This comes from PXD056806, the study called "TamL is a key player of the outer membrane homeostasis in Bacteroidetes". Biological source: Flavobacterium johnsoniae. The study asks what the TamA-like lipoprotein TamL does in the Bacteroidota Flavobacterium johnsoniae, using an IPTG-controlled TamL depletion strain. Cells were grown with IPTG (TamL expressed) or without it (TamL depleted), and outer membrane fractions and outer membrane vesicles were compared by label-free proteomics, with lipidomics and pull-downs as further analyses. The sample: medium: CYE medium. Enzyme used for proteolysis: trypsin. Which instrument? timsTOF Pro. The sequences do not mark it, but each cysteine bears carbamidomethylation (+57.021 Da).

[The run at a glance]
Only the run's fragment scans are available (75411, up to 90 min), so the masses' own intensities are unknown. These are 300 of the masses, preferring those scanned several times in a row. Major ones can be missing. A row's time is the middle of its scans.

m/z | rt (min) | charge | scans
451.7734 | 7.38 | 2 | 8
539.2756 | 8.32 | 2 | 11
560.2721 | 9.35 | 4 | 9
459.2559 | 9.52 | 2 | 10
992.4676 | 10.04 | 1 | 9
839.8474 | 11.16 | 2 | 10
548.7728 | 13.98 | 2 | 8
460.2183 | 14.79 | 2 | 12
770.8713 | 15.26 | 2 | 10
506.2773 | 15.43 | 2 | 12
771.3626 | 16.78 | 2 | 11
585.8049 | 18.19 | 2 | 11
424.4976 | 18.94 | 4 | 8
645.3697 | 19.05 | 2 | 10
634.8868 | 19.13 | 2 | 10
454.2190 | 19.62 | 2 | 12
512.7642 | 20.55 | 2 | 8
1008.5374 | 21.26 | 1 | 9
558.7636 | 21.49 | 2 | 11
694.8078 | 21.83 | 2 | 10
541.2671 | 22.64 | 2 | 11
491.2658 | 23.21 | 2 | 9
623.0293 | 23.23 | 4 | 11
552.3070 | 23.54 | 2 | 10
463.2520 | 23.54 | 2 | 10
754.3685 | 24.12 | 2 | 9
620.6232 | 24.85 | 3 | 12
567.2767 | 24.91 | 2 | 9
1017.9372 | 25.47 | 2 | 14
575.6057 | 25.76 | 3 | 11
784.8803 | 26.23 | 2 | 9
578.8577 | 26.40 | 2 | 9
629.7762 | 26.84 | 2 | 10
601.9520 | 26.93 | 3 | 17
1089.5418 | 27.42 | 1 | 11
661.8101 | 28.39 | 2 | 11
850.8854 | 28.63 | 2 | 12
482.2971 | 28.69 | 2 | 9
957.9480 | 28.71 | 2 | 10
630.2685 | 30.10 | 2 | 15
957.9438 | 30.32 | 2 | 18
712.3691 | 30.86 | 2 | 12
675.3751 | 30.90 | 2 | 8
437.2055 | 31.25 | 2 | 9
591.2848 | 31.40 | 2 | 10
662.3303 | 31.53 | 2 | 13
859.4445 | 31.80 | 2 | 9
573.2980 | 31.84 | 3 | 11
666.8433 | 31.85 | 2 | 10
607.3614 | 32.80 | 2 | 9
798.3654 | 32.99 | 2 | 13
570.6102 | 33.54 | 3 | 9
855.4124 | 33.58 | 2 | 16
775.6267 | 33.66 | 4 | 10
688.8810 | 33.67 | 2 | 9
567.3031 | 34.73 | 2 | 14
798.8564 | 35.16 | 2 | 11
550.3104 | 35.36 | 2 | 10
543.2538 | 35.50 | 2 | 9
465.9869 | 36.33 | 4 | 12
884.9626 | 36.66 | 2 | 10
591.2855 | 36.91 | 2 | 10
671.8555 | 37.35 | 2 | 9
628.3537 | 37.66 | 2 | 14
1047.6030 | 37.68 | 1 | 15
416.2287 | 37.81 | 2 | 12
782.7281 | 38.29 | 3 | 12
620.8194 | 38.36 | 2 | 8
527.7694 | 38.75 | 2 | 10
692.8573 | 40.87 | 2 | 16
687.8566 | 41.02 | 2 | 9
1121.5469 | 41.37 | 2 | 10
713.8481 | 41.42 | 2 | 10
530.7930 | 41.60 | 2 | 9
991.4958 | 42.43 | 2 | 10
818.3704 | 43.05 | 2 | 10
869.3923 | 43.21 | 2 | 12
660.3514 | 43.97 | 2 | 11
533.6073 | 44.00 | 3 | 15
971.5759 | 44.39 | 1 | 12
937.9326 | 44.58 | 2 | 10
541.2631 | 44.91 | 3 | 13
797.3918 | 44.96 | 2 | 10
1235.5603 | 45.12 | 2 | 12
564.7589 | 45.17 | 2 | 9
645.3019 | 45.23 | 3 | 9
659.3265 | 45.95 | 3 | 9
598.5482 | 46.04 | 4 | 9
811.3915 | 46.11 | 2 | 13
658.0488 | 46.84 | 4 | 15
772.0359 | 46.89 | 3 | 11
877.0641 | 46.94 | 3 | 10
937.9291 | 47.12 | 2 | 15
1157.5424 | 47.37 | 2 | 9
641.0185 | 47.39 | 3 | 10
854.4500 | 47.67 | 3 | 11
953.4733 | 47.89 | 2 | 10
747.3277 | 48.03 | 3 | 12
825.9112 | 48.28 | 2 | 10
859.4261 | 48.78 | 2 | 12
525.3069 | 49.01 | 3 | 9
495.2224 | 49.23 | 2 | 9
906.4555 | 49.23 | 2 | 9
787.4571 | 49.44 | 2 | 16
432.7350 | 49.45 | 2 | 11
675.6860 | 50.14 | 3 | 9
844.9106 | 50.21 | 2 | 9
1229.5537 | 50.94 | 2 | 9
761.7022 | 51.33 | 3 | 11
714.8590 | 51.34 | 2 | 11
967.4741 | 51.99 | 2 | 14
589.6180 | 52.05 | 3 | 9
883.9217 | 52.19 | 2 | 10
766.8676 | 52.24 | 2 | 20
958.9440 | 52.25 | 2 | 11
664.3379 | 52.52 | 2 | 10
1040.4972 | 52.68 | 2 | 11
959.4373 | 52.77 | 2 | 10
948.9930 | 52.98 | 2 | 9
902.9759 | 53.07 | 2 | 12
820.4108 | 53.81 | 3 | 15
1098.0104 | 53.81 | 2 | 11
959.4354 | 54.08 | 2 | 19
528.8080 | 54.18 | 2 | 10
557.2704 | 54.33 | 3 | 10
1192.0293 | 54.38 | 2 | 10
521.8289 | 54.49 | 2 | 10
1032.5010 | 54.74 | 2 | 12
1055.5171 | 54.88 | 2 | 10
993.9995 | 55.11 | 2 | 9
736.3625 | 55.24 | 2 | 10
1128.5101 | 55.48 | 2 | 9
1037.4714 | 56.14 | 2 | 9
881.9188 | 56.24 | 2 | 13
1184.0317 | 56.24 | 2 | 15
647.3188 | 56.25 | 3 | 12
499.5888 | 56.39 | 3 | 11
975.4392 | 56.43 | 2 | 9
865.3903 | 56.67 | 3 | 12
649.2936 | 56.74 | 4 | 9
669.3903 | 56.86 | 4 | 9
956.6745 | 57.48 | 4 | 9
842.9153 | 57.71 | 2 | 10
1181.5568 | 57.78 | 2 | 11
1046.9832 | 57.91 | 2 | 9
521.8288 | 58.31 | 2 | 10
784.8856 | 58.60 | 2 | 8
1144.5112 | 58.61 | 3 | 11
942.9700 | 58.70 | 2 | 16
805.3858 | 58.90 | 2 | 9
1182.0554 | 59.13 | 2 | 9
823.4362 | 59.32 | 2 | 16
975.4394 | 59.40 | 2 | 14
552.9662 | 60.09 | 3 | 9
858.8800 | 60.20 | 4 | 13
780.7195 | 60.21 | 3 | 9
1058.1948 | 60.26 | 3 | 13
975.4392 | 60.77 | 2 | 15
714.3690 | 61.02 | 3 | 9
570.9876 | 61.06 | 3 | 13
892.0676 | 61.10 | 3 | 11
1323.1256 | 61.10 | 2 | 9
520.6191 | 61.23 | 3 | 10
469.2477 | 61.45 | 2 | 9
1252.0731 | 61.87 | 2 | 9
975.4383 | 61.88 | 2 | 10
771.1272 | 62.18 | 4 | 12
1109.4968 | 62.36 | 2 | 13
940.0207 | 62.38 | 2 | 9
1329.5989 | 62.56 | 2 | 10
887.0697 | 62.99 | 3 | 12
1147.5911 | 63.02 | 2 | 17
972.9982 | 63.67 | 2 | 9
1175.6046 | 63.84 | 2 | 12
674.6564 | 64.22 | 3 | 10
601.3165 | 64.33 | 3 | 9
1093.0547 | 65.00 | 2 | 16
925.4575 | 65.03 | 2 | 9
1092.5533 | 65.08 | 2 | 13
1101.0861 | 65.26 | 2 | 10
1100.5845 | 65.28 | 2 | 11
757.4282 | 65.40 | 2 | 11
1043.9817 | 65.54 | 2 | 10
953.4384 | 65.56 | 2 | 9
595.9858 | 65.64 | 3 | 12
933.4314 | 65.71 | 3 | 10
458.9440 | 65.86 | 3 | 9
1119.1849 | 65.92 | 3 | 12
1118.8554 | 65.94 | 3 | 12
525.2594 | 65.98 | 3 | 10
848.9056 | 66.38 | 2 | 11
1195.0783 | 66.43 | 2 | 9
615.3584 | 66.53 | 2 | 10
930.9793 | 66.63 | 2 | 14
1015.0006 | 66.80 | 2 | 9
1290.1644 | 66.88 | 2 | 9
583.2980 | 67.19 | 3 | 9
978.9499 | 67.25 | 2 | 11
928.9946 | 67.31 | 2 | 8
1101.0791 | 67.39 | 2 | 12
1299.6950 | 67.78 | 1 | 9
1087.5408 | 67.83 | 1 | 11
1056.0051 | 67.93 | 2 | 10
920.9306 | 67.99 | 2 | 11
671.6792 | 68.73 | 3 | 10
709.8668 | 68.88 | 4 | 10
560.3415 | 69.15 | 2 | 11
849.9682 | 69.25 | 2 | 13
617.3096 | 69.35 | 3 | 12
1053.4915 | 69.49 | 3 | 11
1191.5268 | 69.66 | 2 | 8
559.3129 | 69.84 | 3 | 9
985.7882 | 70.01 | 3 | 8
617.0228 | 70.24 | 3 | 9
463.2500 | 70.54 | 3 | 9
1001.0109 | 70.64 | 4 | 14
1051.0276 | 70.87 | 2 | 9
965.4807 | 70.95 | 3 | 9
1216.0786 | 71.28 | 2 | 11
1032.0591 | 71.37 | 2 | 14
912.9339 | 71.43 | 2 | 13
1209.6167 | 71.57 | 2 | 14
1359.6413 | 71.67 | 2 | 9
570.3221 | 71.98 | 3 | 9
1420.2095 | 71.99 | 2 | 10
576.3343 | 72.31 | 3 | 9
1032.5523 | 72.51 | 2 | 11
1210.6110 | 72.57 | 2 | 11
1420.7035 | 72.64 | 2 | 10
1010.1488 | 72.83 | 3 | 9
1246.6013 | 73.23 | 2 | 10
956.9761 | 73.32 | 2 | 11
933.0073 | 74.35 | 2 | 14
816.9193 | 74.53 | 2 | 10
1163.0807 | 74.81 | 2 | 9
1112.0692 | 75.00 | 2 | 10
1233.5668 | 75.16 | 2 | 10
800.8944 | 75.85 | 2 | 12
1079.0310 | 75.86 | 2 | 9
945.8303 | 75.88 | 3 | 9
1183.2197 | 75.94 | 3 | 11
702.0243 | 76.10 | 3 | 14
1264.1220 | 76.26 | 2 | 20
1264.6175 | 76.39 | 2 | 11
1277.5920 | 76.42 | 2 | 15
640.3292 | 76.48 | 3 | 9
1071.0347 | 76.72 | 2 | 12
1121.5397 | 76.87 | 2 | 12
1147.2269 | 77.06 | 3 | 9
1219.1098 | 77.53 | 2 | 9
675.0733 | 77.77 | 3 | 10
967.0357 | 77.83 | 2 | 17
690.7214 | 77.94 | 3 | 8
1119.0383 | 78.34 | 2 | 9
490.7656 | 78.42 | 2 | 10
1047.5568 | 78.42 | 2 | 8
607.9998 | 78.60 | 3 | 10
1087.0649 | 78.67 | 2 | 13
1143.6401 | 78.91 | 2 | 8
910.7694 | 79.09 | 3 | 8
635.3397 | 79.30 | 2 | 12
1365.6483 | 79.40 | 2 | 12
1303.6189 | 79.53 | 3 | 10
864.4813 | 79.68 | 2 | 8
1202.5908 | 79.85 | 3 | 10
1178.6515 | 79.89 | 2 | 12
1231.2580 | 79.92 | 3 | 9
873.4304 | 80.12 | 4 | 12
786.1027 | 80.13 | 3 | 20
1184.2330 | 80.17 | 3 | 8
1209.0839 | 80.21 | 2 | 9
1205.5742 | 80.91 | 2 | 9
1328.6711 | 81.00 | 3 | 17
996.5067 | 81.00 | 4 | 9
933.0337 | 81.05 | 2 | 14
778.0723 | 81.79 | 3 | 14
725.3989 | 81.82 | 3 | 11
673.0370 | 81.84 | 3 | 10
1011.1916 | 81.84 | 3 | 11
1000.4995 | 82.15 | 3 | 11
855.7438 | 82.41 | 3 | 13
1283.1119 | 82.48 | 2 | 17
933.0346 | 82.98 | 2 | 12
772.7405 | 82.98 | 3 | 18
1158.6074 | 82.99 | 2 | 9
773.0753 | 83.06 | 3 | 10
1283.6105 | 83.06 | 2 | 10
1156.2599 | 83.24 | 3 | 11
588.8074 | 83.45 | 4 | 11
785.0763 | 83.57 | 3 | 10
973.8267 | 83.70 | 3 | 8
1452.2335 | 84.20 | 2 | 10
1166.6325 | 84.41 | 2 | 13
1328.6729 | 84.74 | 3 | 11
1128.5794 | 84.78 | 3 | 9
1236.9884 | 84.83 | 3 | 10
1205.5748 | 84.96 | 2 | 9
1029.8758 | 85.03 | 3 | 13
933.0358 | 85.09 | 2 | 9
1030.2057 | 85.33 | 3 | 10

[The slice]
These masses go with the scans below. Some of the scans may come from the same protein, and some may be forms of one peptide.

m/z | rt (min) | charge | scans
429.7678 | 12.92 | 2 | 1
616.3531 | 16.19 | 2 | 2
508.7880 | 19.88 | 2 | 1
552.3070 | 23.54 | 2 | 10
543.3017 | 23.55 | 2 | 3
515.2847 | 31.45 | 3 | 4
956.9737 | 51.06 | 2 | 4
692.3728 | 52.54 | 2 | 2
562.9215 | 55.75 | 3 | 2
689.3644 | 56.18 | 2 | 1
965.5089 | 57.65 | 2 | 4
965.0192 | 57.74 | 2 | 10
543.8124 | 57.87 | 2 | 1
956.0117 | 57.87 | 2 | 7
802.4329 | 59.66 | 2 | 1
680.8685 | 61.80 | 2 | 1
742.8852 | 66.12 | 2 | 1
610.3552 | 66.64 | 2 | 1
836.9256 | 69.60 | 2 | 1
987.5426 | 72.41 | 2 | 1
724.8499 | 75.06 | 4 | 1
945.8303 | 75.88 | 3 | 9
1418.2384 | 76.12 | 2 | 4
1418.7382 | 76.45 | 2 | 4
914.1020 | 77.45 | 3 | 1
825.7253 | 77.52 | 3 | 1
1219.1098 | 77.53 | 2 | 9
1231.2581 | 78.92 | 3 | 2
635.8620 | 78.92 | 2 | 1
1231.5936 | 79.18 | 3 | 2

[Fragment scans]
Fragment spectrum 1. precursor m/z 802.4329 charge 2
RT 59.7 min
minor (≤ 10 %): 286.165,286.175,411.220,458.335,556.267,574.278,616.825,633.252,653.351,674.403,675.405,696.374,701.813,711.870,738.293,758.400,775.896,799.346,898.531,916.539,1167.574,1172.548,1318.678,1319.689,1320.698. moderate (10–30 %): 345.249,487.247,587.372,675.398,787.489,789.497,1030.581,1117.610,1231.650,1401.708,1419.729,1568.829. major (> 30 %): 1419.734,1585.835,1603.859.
Plausible peptides:
1. ALTSNSNELSEIVVK (prob. 99%)
Protein: SusC-like TonB-dependent receptor (Fjoh_0736, A5FLZ8)
Matched peaks: 1603.859: precursor, 1419.734: y13, 1401.708: y13-H2O, 345.249: y3, 787.489: y7, 1231.650: y11, 1030.581: y9, 1117.610: y10, 487.247: b5, 587.372: y5, 916.539: y8, 556.267: b6-H2O, 286.175: b3, 574.278: b6, 1320.698: y12 2nd isotope, 458.335: y4, 674.403: y6, 758.400: y14-NH3++, 1319.689: y12 isotope, 1318.678: y12, 898.531: y8-H2O, 799.346: b8-H2O

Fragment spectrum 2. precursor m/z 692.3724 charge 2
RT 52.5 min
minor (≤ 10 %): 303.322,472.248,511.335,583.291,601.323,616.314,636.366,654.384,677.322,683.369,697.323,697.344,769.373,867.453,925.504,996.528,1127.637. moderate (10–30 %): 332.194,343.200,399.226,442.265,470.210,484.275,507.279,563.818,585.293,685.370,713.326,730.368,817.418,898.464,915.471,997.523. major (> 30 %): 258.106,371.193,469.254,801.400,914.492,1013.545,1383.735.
Plausible peptides:
1. DAAIVLANFHNAK (prob. 99%)
Protein: Replication restart protein PriA (priA, A0A1M5M929)
Matched peaks: 801.400: y7, 914.492: y8, 1383.735: precursor, 258.106: b3, 371.193: b4, 1013.545: y9, 469.254: y4, 332.194: y3, 343.200: a4, 563.818: y10++, 713.326: y6-NH3, 507.279: y9++, 898.464: b9-NH3, 997.523: y9-NH3 isotope, 730.368: y6, 996.528: y9-NH3, 683.369: precursor-H2O++, 654.384: b7, 616.314: y5, 636.366: b7-H2O

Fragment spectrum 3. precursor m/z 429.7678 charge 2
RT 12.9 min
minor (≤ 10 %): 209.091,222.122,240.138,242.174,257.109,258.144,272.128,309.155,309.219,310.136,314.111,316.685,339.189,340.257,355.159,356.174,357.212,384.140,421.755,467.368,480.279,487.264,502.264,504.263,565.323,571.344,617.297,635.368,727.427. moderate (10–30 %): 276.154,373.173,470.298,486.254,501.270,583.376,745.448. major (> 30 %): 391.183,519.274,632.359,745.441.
Plausible peptides:
1. LIIKDEK (prob. 85%)
2. anything else (prob. 15%)
Protein: AsmA-like C-terminal region (SAMN05444388_101196, A0A1M5G061)
Matched peaks: 632.359: y5, 519.274: y4, 391.183: y3, 745.448: y6, 276.154: y2, 583.376: b5, 486.254: IKDE internal, 373.173: y3-H2O, 501.270: y4-H2O, 470.298: IIKD internal, 316.685: y5++, 258.144: y2-H2O, 357.212: IKD internal, 340.257: b3, 727.427: y6-H2O

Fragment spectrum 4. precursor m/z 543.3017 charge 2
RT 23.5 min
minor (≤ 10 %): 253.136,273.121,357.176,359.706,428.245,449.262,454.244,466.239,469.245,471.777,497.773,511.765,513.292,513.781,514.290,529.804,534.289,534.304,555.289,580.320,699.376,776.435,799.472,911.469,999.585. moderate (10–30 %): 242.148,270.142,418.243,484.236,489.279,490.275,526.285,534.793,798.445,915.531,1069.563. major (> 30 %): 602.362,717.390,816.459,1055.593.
Plausible peptides:
1. ST(-h2o)VVDIAKDR (prob. 50%)
2. S(-h2o)TVVDIAKDR (prob. 35%)
Protein: SusC-like TonB-dependent receptor (Fjoh_0736, A5FLZ8)
Matched peaks, taking the likeliest candidate: 717.390: y6, 816.459: y7, 602.362: y5, 489.279: y4, 484.236: b5, 534.793: precursor-NH3++, 418.243: y3, 798.445: y7-H2O, 270.142: b3, 242.148: a3, 915.531: y8, 699.376: y6-H2O, 911.469: b9, 273.121: y2-NH3, 449.262: y8-H2O++, 466.239: b5-H2O, 534.289: precursor-H2O++

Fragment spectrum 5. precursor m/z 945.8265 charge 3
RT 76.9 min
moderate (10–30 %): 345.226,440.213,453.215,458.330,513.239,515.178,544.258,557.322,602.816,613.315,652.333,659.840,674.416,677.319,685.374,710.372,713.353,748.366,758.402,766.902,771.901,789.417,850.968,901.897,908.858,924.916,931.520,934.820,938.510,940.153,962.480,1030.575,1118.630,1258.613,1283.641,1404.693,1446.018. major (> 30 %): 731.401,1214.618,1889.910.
Relative to scan 1, the neutral mass is about 1231.61 Da heavier. Recurring here: scan 1's y4, y6 and y9.
Plausible peptides:
1. FTVNGGTANVGTIALTSNSNELSEIVVK (prob. 90%)
Protein: SusC-like TonB-dependent receptor (Fjoh_0736, A5FLZ8)
Matched peaks: 1214.618: b13-H2O, 940.153: precursor-NH3+++, 677.319: b7, 1030.575: y9, 758.402: y14-NH3++, 674.416: y6, 766.902: y14++, 710.372: y13++, 748.366: b8, 659.840: y12++, 458.330: y4

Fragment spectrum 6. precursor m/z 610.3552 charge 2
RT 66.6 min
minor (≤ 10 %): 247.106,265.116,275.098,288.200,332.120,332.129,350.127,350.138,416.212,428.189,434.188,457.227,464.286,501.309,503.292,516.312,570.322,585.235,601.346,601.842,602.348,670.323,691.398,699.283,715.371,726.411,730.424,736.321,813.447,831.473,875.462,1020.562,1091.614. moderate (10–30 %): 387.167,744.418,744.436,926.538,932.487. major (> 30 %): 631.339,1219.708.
Plausible peptides:
1. KATDLINGLFK (prob. 90%)
Protein: AsmA-like C-terminal region (SAMN05444388_101196, A0A1M5G061)
Matched peaks: 1219.708: precursor, 926.538: b9, 1091.614: y10, 1020.562: y9, 602.348: precursor-NH3++ isotope, 601.842: precursor-NH3++, 601.346: precursor-H2O++, 416.212: b4, 813.447: b8, 464.286: y4
Probably co-isolated: HNFGENVSLTGVAGGTIR (3+), giving 503.292: y5, 699.283: b6, 730.424: y8, 831.473: y9

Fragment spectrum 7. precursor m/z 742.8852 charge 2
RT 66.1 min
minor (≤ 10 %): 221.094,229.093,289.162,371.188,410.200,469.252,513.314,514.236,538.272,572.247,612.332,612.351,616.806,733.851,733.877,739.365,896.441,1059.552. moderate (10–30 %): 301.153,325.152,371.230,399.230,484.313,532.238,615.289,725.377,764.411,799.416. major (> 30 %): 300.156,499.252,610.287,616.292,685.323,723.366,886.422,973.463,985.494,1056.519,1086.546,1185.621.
Plausible peptides:
1. GEIVISYLGYENK (prob. 99%)
Protein: SusC-like TonB-dependent receptor (Fjoh_0736, A5FLZ8)
Matched peaks: 973.463: y8, 723.366: y6, 300.156: b3, 1185.621: y10, 610.287: y5, 886.422: y7, 1086.546: y9, 399.230: b4, 371.230: a4, 733.877: precursor-H2O++

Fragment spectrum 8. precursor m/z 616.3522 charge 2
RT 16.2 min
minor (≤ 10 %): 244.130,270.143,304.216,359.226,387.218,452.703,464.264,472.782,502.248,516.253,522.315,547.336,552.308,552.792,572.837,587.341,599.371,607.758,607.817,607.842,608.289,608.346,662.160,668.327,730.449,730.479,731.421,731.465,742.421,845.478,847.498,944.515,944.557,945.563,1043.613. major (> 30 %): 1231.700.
Plausible peptides:
1. STVVDIAKDRK (prob. 99%)
Protein: SusC-like TonB-dependent receptor (Fjoh_0736, A5FLZ8)
Matched peaks: 1231.700: precursor, 845.478: y7, 522.315: y9++, 502.248: b5, 270.143: b3-H2O, 608.346: precursor-NH3++ isotope, 472.782: y8++, 607.842: precursor-NH3++, 944.557: y8, 730.449: y6, 572.837: y10++, 387.218: b4, 1043.613: y9, 464.264: y8-NH3++, 599.371: y5-H2O, 359.226: a4

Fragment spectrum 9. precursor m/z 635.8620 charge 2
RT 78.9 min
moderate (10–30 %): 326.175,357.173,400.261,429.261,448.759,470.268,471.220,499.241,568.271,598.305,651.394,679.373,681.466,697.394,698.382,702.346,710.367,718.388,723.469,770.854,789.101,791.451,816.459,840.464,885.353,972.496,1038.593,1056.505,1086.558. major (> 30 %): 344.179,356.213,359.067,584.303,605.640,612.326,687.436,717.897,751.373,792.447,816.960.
Plausible peptides:
1. IENNILIVETI (prob. 98%)
Protein: NfeD-like C-terminal, partner-binding (SAMN05444388_10854, A0A1M5R8K9)
Matched peaks: 584.303: b5, 344.179: y3-H2O, 687.436: y6, 792.447: b7-H2O, 357.173: b3, 679.373: b6-H2O, 471.220: b4, 697.394: b6, 1038.593: b9

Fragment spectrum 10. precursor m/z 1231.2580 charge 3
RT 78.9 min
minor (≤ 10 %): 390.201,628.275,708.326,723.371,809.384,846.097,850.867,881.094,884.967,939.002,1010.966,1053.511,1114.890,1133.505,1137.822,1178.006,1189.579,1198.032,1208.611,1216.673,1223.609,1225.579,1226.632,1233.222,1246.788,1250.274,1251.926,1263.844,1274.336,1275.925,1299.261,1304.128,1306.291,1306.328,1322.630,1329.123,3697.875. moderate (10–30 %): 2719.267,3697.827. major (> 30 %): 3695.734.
Plausible peptides:
1. GSSTATSTDFDGKFTLNSTTSTGEIVISYLGYENK (prob. 60%)
2. anything else (prob. 40%)
Protein: SusC-like TonB-dependent receptor (Fjoh_0736, A5FLZ8), if the peptide is right
Matched peaks: 2719.267: b27, 723.371: y6, 390.201: y3, 1225.579: precursor-NH3+++, 628.275: b13++

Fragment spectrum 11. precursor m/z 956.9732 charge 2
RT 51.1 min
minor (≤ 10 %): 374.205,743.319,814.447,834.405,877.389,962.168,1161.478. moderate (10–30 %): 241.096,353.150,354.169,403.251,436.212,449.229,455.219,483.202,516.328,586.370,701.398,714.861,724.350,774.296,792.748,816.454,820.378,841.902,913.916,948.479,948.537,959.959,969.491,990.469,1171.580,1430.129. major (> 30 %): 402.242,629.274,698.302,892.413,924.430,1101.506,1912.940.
Plausible peptides:
1. EIEQELNDQNNAINIR (prob. 90%)
Protein: MscS Mechanosensitive ion channel (Fjoh_2049, A5FI89)
Matched peaks: 402.242: y3, 629.274: b5, 724.350: b6-H2O, 1171.580: y10, 354.169: b3-H2O, 586.370: y5, 483.202: b4-NH3, 814.447: y7

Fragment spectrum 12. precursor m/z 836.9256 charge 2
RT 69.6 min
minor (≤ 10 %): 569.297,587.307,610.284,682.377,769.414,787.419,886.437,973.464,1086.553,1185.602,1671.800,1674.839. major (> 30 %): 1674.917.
Compared with scan 7, the neutral mass is about 188.08 Da heavier. Shared peaks include that scan's y5, y7, y8, y9 and y10. Moved by the same mass: scan 7's b4 to 587.307 (b6 here).
Plausible peptides:
1. STGEIVISYLGYENK (prob. 90%)
Protein: SusC-like TonB-dependent receptor (Fjoh_0736, A5FLZ8)
Matched peaks: 973.464: y8, 610.284: y5, 1185.602: y10, 1086.553: y9, 787.419: b8, 587.307: b6, 886.437: y7, 569.297: b6-H2O, 682.377: b7-H2O, 769.414: b8-H2O

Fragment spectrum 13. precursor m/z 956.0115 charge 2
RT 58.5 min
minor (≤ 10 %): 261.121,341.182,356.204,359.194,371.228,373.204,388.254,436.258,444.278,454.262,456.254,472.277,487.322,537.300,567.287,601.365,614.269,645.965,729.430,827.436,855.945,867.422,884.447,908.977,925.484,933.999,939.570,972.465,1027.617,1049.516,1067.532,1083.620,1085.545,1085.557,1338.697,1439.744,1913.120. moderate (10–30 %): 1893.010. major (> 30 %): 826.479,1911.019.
Plausible peptides:
1. VTGTIT(-h2o)DGTGSLPGANVQIK (prob. 60%)
2. VTGTITDGT(-h2o)GSLPGANVQIK (prob. 20%)
3. VTGTITD(-h2o)GTGSLPGANVQIK (prob. 10%)
4. anything else (prob. 10%)
Protein: SusC-like TonB-dependent receptor (Fjoh_0736, A5FLZ8)
Matched peaks, taking the likeliest candidate: 1911.019: precursor, 826.479: y8, 1067.532: b12-H2O, 1083.620: y11, 487.322: y4, 1085.545: b12, 388.254: y3, 454.262: b5-H2O, 972.465: b11, 867.422: b10-H2O, 1439.744: y15, 601.365: y5, 472.277: b5, 939.570: y9, 371.228: y3-NH3, 341.182: b4-H2O, 827.436: y17++, 359.194: b4, 1338.697: y14-H2O, 444.278: a5, 567.287: PGANVQ internal, 729.430: y7, 855.945: y18++, 537.300: b6-H2O

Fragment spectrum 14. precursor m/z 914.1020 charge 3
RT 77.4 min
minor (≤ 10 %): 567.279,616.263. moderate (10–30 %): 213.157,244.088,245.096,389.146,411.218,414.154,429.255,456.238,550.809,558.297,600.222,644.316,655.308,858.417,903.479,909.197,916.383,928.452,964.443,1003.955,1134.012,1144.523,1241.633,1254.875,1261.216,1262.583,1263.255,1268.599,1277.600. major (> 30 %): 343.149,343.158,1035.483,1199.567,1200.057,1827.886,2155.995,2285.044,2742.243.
Plausible peptides:
1. AGDVLESAANDAEFEGSTFHLFGDIK (prob. 60%)
2. anything else (prob. 40%)
Protein: MscS Mechanosensitive ion channel (Fjoh_2049, A5FI89), if the peptide is right
Matched peaks: 2285.044: y21, 2155.995: y20, 1199.567: y22++, 343.158: b4, 456.238: b5, 1134.012: y21-H2O++, 928.452: b10, 567.279: b6-H2O

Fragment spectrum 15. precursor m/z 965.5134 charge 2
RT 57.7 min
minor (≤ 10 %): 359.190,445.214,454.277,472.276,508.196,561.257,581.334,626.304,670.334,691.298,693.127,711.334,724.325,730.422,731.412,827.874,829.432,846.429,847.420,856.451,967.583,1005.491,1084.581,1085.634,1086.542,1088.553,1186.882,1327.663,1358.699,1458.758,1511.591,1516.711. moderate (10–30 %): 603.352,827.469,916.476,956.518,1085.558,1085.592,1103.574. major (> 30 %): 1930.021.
Plausible peptides:
1. VTGTITDGTGSLPGAN(deam)VQIK (prob. 40%)
2. VTGTITDGTGSLPGANVQ(deam)IK (prob. 35%)
3. anything else (prob. 25%)
Protein: SusC-like TonB-dependent receptor (Fjoh_0736, A5FLZ8), if the peptide is right
Matched peaks, taking the likeliest candidate: 1930.021: precursor, 827.469: y8, 1085.558: b12-H2O, 1103.574: b12, 956.518: precursor-H2O++, 359.190: b4, 472.276: b5, 730.422: y7, 454.277: b5-H2O, 856.451: y18-H2O++, 1084.581: y11, 670.334: b7-H2O, 846.429: b9, 1458.758: y15

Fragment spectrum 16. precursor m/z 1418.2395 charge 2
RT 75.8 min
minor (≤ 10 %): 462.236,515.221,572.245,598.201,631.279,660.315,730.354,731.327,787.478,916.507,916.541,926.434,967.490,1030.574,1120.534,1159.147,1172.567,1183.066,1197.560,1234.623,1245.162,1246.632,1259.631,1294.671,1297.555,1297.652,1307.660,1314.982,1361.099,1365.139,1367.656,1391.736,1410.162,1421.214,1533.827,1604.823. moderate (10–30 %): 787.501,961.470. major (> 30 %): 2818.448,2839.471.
Against scan 1, the neutral mass is about 1231.61 Da heavier. Recurring here: scan 1's y7, y8 and y9.
Plausible peptides:
1. FTVNGGTANVGTIALTSNSNELSEIVVK (prob. 60%)
2. anything else (prob. 40%)
Protein: SusC-like TonB-dependent receptor (Fjoh_0736, A5FLZ8), if the peptide is right
Matched peaks: 961.470: b10, 787.501: y7, 730.354: b8-H2O, 1030.574: y9, 916.541: y8, 731.327: b8-NH3, 1604.823: b17, 462.236: b4

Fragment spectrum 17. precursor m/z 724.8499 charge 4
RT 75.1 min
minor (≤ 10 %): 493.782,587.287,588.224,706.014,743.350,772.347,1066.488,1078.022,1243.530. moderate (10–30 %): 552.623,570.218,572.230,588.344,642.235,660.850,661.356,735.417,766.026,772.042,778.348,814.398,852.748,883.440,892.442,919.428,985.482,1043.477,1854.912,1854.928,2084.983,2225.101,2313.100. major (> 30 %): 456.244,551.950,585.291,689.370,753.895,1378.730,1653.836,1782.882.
Plausible peptides:
1. AGDVLESAANDAEFEGSTFHLFGDIKR (prob. 99%)
Protein: MscS Mechanosensitive ion channel (Fjoh_2049, A5FI89)
Matched peaks: 1653.836: y14, 1782.882: y15, 753.895: y13++, 456.244: b5, 585.291: b6, 689.370: y12++, 551.950: y14+++, 814.398: b9, 735.417: y6, 588.344: y5, 1043.477: b11, 883.440: y15-NH3++, 661.356: y11++ isotope, 660.850: y11++, 2225.101: y20, 1243.530: b13, 743.350: b8

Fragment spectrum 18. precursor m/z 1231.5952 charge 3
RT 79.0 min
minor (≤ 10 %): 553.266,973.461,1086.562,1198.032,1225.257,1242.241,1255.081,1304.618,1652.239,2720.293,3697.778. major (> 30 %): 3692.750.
Plausible peptides:
1. GSSTATSTDFDGKFTLN(deam)STTSTGEIVISYLGYENK (prob. 25%)
2. GSSTATSTDFDGKFTLNSTTSTGEIVISYLGYENK picked at isotope +1 (prob. 20%)
3. anything else (prob. 55%)
Protein: SusC-like TonB-dependent receptor (Fjoh_0736, A5FLZ8), if the peptide is right
Matched peaks, taking the likeliest candidate: 3692.750: precursor, 553.266: y4, 1086.562: y9, 973.461: y8, 2720.293: b27, 1198.032: b24++

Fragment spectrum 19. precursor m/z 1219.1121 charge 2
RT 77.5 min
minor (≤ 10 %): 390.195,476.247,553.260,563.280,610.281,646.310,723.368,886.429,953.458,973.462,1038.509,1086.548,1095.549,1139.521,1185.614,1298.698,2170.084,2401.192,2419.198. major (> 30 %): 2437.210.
Compared with scan 12, this peptide measures about 764.37 Da heavier. The peaks in common include scan 12's y5, y7, y8, y9 and y10.
Plausible peptides:
1. FTLNSTTSTGEIVISYLGYENK (prob. 99%)
Protein: SusC-like TonB-dependent receptor (Fjoh_0736, A5FLZ8)
Matched peaks: 2437.210: precursor, 973.462: y8, 610.281: y5, 1086.548: y9, 723.368: y6, 1185.614: y10, 1139.521: b11, 886.429: y7, 390.195: y3, 476.247: b4, 953.458: b9, 553.260: y4, 563.280: b5, 1038.509: y19++, 1298.698: y11, 646.310: b6-H2O

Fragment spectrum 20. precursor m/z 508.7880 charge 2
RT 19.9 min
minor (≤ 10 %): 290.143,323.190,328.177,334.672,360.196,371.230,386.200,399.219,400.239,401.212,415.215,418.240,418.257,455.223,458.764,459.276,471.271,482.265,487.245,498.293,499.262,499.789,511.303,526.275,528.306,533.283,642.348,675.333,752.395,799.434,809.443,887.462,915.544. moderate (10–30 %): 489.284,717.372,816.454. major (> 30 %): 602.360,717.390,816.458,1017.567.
Plausible peptides:
1. TVVDIAKDR (prob. 99%)
Protein: SusC-like TonB-dependent receptor (Fjoh_0736, A5FLZ8)
Matched peaks: 816.458: y7, 717.390: y6, 602.360: y5, 489.284: y4, 418.240: y3, 499.789: precursor-H2O++, 528.306: b5, 401.212: y3-NH3, 799.434: y7-NH3, 471.271: y4-H2O, 415.215: b4, 290.143: y2

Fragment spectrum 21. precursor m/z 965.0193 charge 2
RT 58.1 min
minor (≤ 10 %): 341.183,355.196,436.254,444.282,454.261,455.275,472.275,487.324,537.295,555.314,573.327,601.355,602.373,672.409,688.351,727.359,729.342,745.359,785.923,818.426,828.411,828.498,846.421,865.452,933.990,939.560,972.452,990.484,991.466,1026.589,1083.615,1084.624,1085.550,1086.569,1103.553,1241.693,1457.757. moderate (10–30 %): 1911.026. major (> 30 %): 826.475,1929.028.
Plausible peptides:
1. VTGTITDGTGSLPGANVQIK (prob. 99%)
Protein: SusC-like TonB-dependent receptor (Fjoh_0736, A5FLZ8)
Matched peaks: 1929.028: precursor, 826.475: y8, 1457.757: y15, 939.560: y9, 688.351: b7, 1103.553: b12, 1085.550: b12-H2O, 1241.693: y13, 1084.624: y11 isotope, 1083.615: y11, 846.421: b9, 1026.589: y10, 828.411: b9-H2O, 472.275: b5, 573.327: b6, 341.183: b4-H2O, 454.261: b5-H2O, 444.282: a5, 555.314: b6-H2O, 972.452: b11-H2O, 672.409: y6, 785.923: y16++, 727.359: b8-H2O, 355.196: GSLP internal, 818.426: a9, 487.324: y4, 990.484: b11

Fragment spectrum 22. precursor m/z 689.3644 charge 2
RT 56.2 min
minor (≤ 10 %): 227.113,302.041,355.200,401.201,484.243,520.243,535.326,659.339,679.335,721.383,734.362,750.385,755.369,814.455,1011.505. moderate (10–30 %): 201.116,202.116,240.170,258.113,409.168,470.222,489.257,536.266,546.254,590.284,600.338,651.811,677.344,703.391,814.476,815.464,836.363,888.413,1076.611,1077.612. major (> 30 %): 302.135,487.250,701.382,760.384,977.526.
Plausible peptides:
1. TAEVYLTIPENK (prob. 99%)
Protein: NfeD-like C-terminal, partner-binding (SAMN05444388_10854, A0A1M5R8K9)
Matched peaks: 977.526: y8, 487.250: y4, 701.382: y6, 302.135: b3, 760.384: b7-H2O, 600.338: y5, 546.254: b5-H2O, 470.222: y4-NH3, 1076.611: y9, 1077.612: y9 isotope, 814.476: y7, 677.344: b6, 401.201: b4, 659.339: b6-H2O

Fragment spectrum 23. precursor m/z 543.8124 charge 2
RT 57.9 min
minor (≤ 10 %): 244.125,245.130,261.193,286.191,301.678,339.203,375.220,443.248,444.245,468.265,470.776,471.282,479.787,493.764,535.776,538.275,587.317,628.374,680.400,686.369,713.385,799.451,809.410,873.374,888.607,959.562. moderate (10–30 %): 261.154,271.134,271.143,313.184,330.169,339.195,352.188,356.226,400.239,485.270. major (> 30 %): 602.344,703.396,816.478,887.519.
Plausible peptides:
1. GAAALTDLINK (prob. 99%)
Protein: AsmA-like C-terminal region (SAMN05444388_101196, A0A1M5G061)
Matched peaks: 703.396: y6, 816.478: y7, 887.519: y8, 602.344: y5, 356.226: y3-H2O, 261.154: y2, 485.270: b6, 271.143: b4, 479.787: y9++, 713.385: b8, 470.776: y9-H2O++, 471.282: y9-H2O++ isotope, 799.451: y7-NH3, 301.678: y5++, 686.369: y6-NH3, 244.125: y2-NH3, 443.248: LTDL internal

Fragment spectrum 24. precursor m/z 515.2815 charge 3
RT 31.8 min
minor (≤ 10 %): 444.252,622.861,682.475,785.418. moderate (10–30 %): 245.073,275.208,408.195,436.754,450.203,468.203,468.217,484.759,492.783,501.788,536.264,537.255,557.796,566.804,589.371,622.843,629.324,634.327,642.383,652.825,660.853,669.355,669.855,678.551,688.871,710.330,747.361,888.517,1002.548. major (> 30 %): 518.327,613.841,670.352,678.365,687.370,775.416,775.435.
Plausible peptides:
1. GIELENIDAADKKK (prob. 99%)
Protein: Peptidase, subfamily S1B unassigned peptidases (Fjoh_0019, A5FP10)
Matched peaks: 678.365: y12-H2O++, 775.435: y7, 687.370: y12++, 613.841: y11-H2O++, 518.327: y4, 589.371: y5, 642.383: y6-H2O, 622.843: y11++, 501.788: y9++, 1002.548: y9, 557.796: y10-NH3++, 275.208: y2, 888.517: y8, 492.783: y9-H2O++

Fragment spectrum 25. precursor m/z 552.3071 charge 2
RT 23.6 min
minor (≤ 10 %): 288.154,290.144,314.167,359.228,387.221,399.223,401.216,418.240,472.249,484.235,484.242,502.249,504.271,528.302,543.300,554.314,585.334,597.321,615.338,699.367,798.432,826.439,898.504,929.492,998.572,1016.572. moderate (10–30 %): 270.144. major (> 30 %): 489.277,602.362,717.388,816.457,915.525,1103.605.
Compared with scan 20, this peptide measures about 87.04 Da heavier. Recurring here: scan 20's y2, y3, y4, y5, y6 and y7. Shifted by that mass: that scan's b4 to 502.249 (b5 here), b5 to 615.338 (b6 here).
Plausible peptides:
1. STVVDIAKDR (prob. 99%)
Protein: SusC-like TonB-dependent receptor (Fjoh_0736, A5FLZ8)
Matched peaks: 816.457: y7, 717.388: y6, 1103.605: precursor, 915.525: y8, 602.362: y5, 489.277: y4, 270.144: b3-H2O, 418.240: y3, 1016.572: y9, 502.249: b5, 288.154: b3, 543.300: precursor-H2O++, 387.221: b4, 290.144: y2, 929.492: b9, 399.223: b8-NH3++, 615.338: b6, 359.228: a4, 585.334: y5-NH3, 597.321: b6-H2O, 472.249: y4-NH3, 401.216: y3-NH3, 898.504: y8-NH3, 484.242: b5-H2O

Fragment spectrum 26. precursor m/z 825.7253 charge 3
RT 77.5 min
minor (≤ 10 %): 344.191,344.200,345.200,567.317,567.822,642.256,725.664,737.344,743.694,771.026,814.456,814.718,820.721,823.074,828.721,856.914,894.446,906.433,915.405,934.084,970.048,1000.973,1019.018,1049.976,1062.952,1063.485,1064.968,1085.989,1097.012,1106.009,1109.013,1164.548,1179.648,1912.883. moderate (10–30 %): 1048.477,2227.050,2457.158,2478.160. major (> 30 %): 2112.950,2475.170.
Plausible peptides:
1. FTLNSTTSTGEIVISYLGYENK plus a calcium ion in place of two protons (+37.947 Da), site not determined (prob. 40%)
2. anything else (prob. 60%)
Protein: SusC-like TonB-dependent receptor (Fjoh_0736, A5FLZ8), if the peptide is right
Matched peaks: 2475.170: precursor, 2227.050: y20, 1048.477: y19-H2O++, 1912.883: y17, 1164.548: y21++, 906.433: y16++, 344.200: b3-H2O

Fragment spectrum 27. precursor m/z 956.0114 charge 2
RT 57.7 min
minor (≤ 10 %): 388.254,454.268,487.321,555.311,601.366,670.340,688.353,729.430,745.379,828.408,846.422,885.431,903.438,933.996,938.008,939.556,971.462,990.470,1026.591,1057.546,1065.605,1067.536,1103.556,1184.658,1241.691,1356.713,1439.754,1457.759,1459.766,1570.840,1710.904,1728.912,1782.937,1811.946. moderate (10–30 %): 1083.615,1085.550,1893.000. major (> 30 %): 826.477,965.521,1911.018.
Against scan 21, the neutral mass is about 18.02 Da lighter. The peaks in common include scan 21's y4, y8, y9, y10, y11, y13 and y15. Shifted by that mass: scan 21's b5 to 454.268, b6 to 555.311, b7 to 670.340, b9 to 828.408, b12 to 1085.550.
Plausible peptides:
1. VT(-h2o)GTITDGTGSLPGANVQIK (prob. 70%)
2. VTGT(-h2o)ITDGTGSLPGANVQIK (prob. 15%)
Protein: SusC-like TonB-dependent receptor (Fjoh_0736, A5FLZ8)
Matched peaks, taking the likeliest candidate: 1911.018: precursor, 826.477: y8, 1085.550: b12, 1083.615: y11, 1457.759: y15, 828.408: b9, 1026.591: y10, 939.556: y9, 1241.691: y13, 1067.536: b12-H2O, 670.340: b7, 1356.713: y14, 1728.912: y18, 601.366: y5, 885.431: b10, 1710.904: y18-H2O, 555.311: b6, 1811.946: y19, 1057.546: a12, 729.430: y7, 454.268: b5, 1439.754: y15-H2O, 1065.605: y11-H2O, 388.254: y3, 487.321: y4, 1570.840: y16, 1184.658: y12

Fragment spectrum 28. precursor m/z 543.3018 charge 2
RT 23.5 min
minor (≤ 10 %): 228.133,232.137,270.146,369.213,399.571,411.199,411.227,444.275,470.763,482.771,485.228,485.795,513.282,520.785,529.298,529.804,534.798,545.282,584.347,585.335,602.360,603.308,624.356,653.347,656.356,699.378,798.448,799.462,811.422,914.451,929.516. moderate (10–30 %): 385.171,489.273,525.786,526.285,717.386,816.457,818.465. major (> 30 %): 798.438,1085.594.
Plausible peptides:
1. ST(-h2o)VVDIAKDR (prob. 25%)
2. S(-h2o)TVVDIAKDR (prob. 15%)
3. anything else (prob. 60%)
Protein: SusC-like TonB-dependent receptor (Fjoh_0736, A5FLZ8), if the peptide is right
Matched peaks, taking the likeliest candidate: 1085.594: precursor, 489.273: y4, 717.386: y6, 816.457: y7, 602.360: y5, 798.448: y7-H2O, 270.146: b3, 585.335: y5-NH3, 369.213: b4, 584.347: y5-H2O, 699.378: y6-H2O

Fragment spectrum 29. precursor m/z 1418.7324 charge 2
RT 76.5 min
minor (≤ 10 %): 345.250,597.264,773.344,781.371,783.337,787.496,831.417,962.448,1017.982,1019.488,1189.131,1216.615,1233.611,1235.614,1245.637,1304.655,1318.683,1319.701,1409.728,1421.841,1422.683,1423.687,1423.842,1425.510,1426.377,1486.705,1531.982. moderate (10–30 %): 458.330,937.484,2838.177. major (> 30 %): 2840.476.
Against scan 1, this peptide measures about 1232.60 Da heavier. Recurring here: scan 1's y3, y4, y7 and y12.
Plausible peptides:
1. FTVN(deam)GGTANVGTIALTSNSNELSEIVVK (prob. 65%)
2. FTVNGGTAN(deam)VGTIALTSNSNELSEIVVK (prob. 10%)
3. anything else (prob. 25%)
Protein: SusC-like TonB-dependent receptor (Fjoh_0736, A5FLZ8), if the peptide is right
Matched peaks, taking the likeliest candidate: 458.330: y4, 345.250: y3, 787.496: y7, 1409.728: precursor-H2O++, 1304.655: b14, 962.448: b10, 1318.683: y12, 1019.488: b11, 1233.611: b13

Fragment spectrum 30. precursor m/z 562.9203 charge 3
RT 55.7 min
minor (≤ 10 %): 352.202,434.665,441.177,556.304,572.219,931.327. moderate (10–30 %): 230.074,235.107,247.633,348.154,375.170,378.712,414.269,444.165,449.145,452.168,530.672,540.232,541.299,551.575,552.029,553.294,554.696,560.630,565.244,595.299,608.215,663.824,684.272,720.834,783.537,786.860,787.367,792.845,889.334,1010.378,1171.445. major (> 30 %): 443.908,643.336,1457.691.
Plausible peptides:
1. NDMNHDGFLDNPLGK (prob. 90%)
Protein: Outer membrane receptor for ferrienterochelin and colicins (SAMN05444388_101491, A0A1M5GNE7)
Matched peaks: 643.336: y6, 1457.691: y13, 663.824: y12++, 414.269: y4, 787.367: y14++ isotope, 720.834: y13-NH3++, 378.712: y7++, 230.074: b2, 786.860: y14++, 931.327: b8

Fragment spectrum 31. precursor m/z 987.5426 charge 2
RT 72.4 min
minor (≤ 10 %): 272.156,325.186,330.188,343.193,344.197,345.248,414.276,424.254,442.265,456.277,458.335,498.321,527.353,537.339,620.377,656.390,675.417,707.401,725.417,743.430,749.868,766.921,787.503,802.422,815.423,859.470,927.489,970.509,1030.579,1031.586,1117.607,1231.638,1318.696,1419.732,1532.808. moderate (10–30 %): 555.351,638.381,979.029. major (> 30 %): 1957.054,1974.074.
Against scan 1, this peptide measures about 370.22 Da heavier. The peaks in common include scan 1's y3, y4, y7, y9, y10, y11, y12 and y13. Moved by the same mass: that scan's b3 to 656.390 (b7 here).
Plausible peptides:
1. VGTIALTSNSNELSEIVVK (prob. 99%)
Protein: SusC-like TonB-dependent receptor (Fjoh_0736, A5FLZ8)
Matched peaks: 1974.074: precursor, 979.029: precursor-NH3++, 638.381: b7-H2O, 555.351: b6, 424.254: b5-H2O, 442.265: b5, 1231.638: y11, 1419.732: y13, 537.339: b6-H2O, 1318.696: y12, 345.248: y3, 725.417: b8-H2O, 458.335: y4, 1532.808: y14, 743.430: b8, 527.353: a6, 656.390: b7, 766.921: y14++, 1031.586: y9 isotope, 802.422: y15++, 1117.607: y10, 1030.579: y9, 927.489: b10-NH3, 787.503: y7

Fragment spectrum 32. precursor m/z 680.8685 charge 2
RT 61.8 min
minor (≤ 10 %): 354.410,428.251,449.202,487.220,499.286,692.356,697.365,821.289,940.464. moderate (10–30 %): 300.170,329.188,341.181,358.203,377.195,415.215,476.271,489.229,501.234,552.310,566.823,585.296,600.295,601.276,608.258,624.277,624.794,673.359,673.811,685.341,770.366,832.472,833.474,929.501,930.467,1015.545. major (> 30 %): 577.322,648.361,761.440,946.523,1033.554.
Plausible peptides:
1. IDVSNALATVETK (prob. 99%)
Protein: MscS Mechanosensitive ion channel (Fjoh_2049, A5FI89)
Matched peaks: 1033.554: y10, 761.440: y7, 648.361: y6, 577.322: y5, 946.523: y9, 476.271: y4, 1015.545: y10-H2O, 832.472: y8, 600.295: b6, 415.215: b4, 929.501: y9-NH3, 566.823: y11++

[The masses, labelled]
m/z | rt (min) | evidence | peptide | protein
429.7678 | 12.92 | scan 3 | LIIKDEK | AsmA-like C-terminal region (A0A1M5G061)
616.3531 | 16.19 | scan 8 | STVVDIAKDRK | SusC-like TonB-dependent receptor (A5FLZ8)
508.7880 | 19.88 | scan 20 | TVVDIAKDR | SusC-like TonB-dependent receptor (A5FLZ8)
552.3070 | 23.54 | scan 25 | STVVDIAKDR | SusC-like TonB-dependent receptor (A5FLZ8)
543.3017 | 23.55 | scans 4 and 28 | ST(-h2o)VVDIAKDR (site uncertain) | SusC-like TonB-dependent receptor (A5FLZ8)
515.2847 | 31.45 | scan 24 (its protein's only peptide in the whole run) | GIELENIDAADKKK | Peptidase, subfamily S1B unassigned peptidases (A5FP10) (rests on one peptide)
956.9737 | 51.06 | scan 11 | EIEQELNDQNNAINIR | MscS Mechanosensitive ion channel (A5FI89)
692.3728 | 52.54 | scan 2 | DAAIVLANFHNAK | priA
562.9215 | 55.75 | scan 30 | NDMNHDGFLDNPLGK | Outer membrane receptor for ferrienterochelin and colicins (A0A1M5GNE7)
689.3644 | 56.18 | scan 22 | TAEVYLTIPENK | NfeD-like C-terminal, partner-binding (A0A1M5R8K9)
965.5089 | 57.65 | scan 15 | VTGTITDGTGSLPGAN(deam)VQIK (only a guess) | SusC-like TonB-dependent receptor (A5FLZ8), if the peptide is right
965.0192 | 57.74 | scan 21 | VTGTITDGTGSLPGANVQIK | SusC-like TonB-dependent receptor (A5FLZ8)
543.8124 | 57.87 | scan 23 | GAAALTDLINK | AsmA-like C-terminal region (A0A1M5G061)
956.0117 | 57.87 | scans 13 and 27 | VT(-h2o)GTITDGTGSLPGANVQIK (site uncertain) | SusC-like TonB-dependent receptor (A5FLZ8)
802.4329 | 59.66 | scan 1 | ALTSNSNELSEIVVK | SusC-like TonB-dependent receptor (A5FLZ8)
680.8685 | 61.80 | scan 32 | IDVSNALATVETK | MscS Mechanosensitive ion channel (A5FI89)
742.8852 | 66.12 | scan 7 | GEIVISYLGYENK | SusC-like TonB-dependent receptor (A5FLZ8)
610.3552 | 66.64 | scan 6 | KATDLINGLFK | AsmA-like C-terminal region (A0A1M5G061)
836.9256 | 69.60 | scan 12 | STGEIVISYLGYENK | SusC-like TonB-dependent receptor (A5FLZ8)
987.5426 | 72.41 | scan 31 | VGTIALTSNSNELSEIVVK | SusC-like TonB-dependent receptor (A5FLZ8)
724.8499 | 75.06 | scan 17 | AGDVLESAANDAEFEGSTFHLFGDIKR | MscS Mechanosensitive ion channel (A5FI89)
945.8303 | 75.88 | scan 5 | FTVNGGTANVGTIALTSNSNELSEIVVK | SusC-like TonB-dependent receptor (A5FLZ8)
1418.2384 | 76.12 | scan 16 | FTVNGGTANVGTIALTSNSNELSEIVVK (uncertain) | SusC-like TonB-dependent receptor (A5FLZ8), if the peptide is right
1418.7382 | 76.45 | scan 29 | FTVN(deam)GGTANVGTIALTSNSNELSEIVVK (uncertain) | SusC-like TonB-dependent receptor (A5FLZ8), if the peptide is right
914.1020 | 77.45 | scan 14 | AGDVLESAANDAEFEGSTFHLFGDIK (uncertain) | MscS Mechanosensitive ion channel (A5FI89), if the peptide is right
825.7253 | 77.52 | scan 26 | FTLNSTTSTGEIVISYLGYENK with a calcium ion in place of two protons (+37.947 Da); the site is not settled (only a guess) | SusC-like TonB-dependent receptor (A5FLZ8), if the peptide is right
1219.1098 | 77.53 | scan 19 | FTLNSTTSTGEIVISYLGYENK | SusC-like TonB-dependent receptor (A5FLZ8)
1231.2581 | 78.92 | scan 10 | GSSTATSTDFDGKFTLNSTTSTGEIVISYLGYENK (uncertain) | SusC-like TonB-dependent receptor (A5FLZ8), if the peptide is right
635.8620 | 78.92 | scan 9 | IENNILIVETI | NfeD-like C-terminal, partner-binding (A0A1M5R8K9)
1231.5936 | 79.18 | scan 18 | GSSTATSTDFDGKFTLN(deam)STTSTGEIVISYLGYENK (only a guess) | SusC-like TonB-dependent receptor (A5FLZ8), if the peptide is right

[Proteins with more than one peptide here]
- Scans 1, 4, 5, 7, 8, 12, 13, 19, 20, 21, 25, 27 and 31: 10 peptides of SusC-like TonB-dependent receptor (Fjoh_0736, A5FLZ8). These scans cover residues 26-45, 59-80 and 84-122 of its 942 residues. Scans 10, 15, 16, 18, 26, 28 and 29 may belong here too.
- Scans 3, 6 and 23: 3 peptides of AsmA-like C-terminal region (SAMN05444388_101196, A0A1M5G061). These scans cover residues 571-577, 819-829 and 854-864 of its 867 residues.
- Scans 9 and 22: 2 peptides of NfeD-like C-terminal, partner-binding (SAMN05444388_10854, A0A1M5R8K9). These scans cover residues 128-139 and 176-186 of its 186 residues.
- Scans 11, 17 and 32: 3 peptides of MscS Mechanosensitive ion channel (Fjoh_2049, A5FI89). These scans cover residues 57-83, 114-129 and 199-211 of its 783 residues. Scan 14 may belong here too.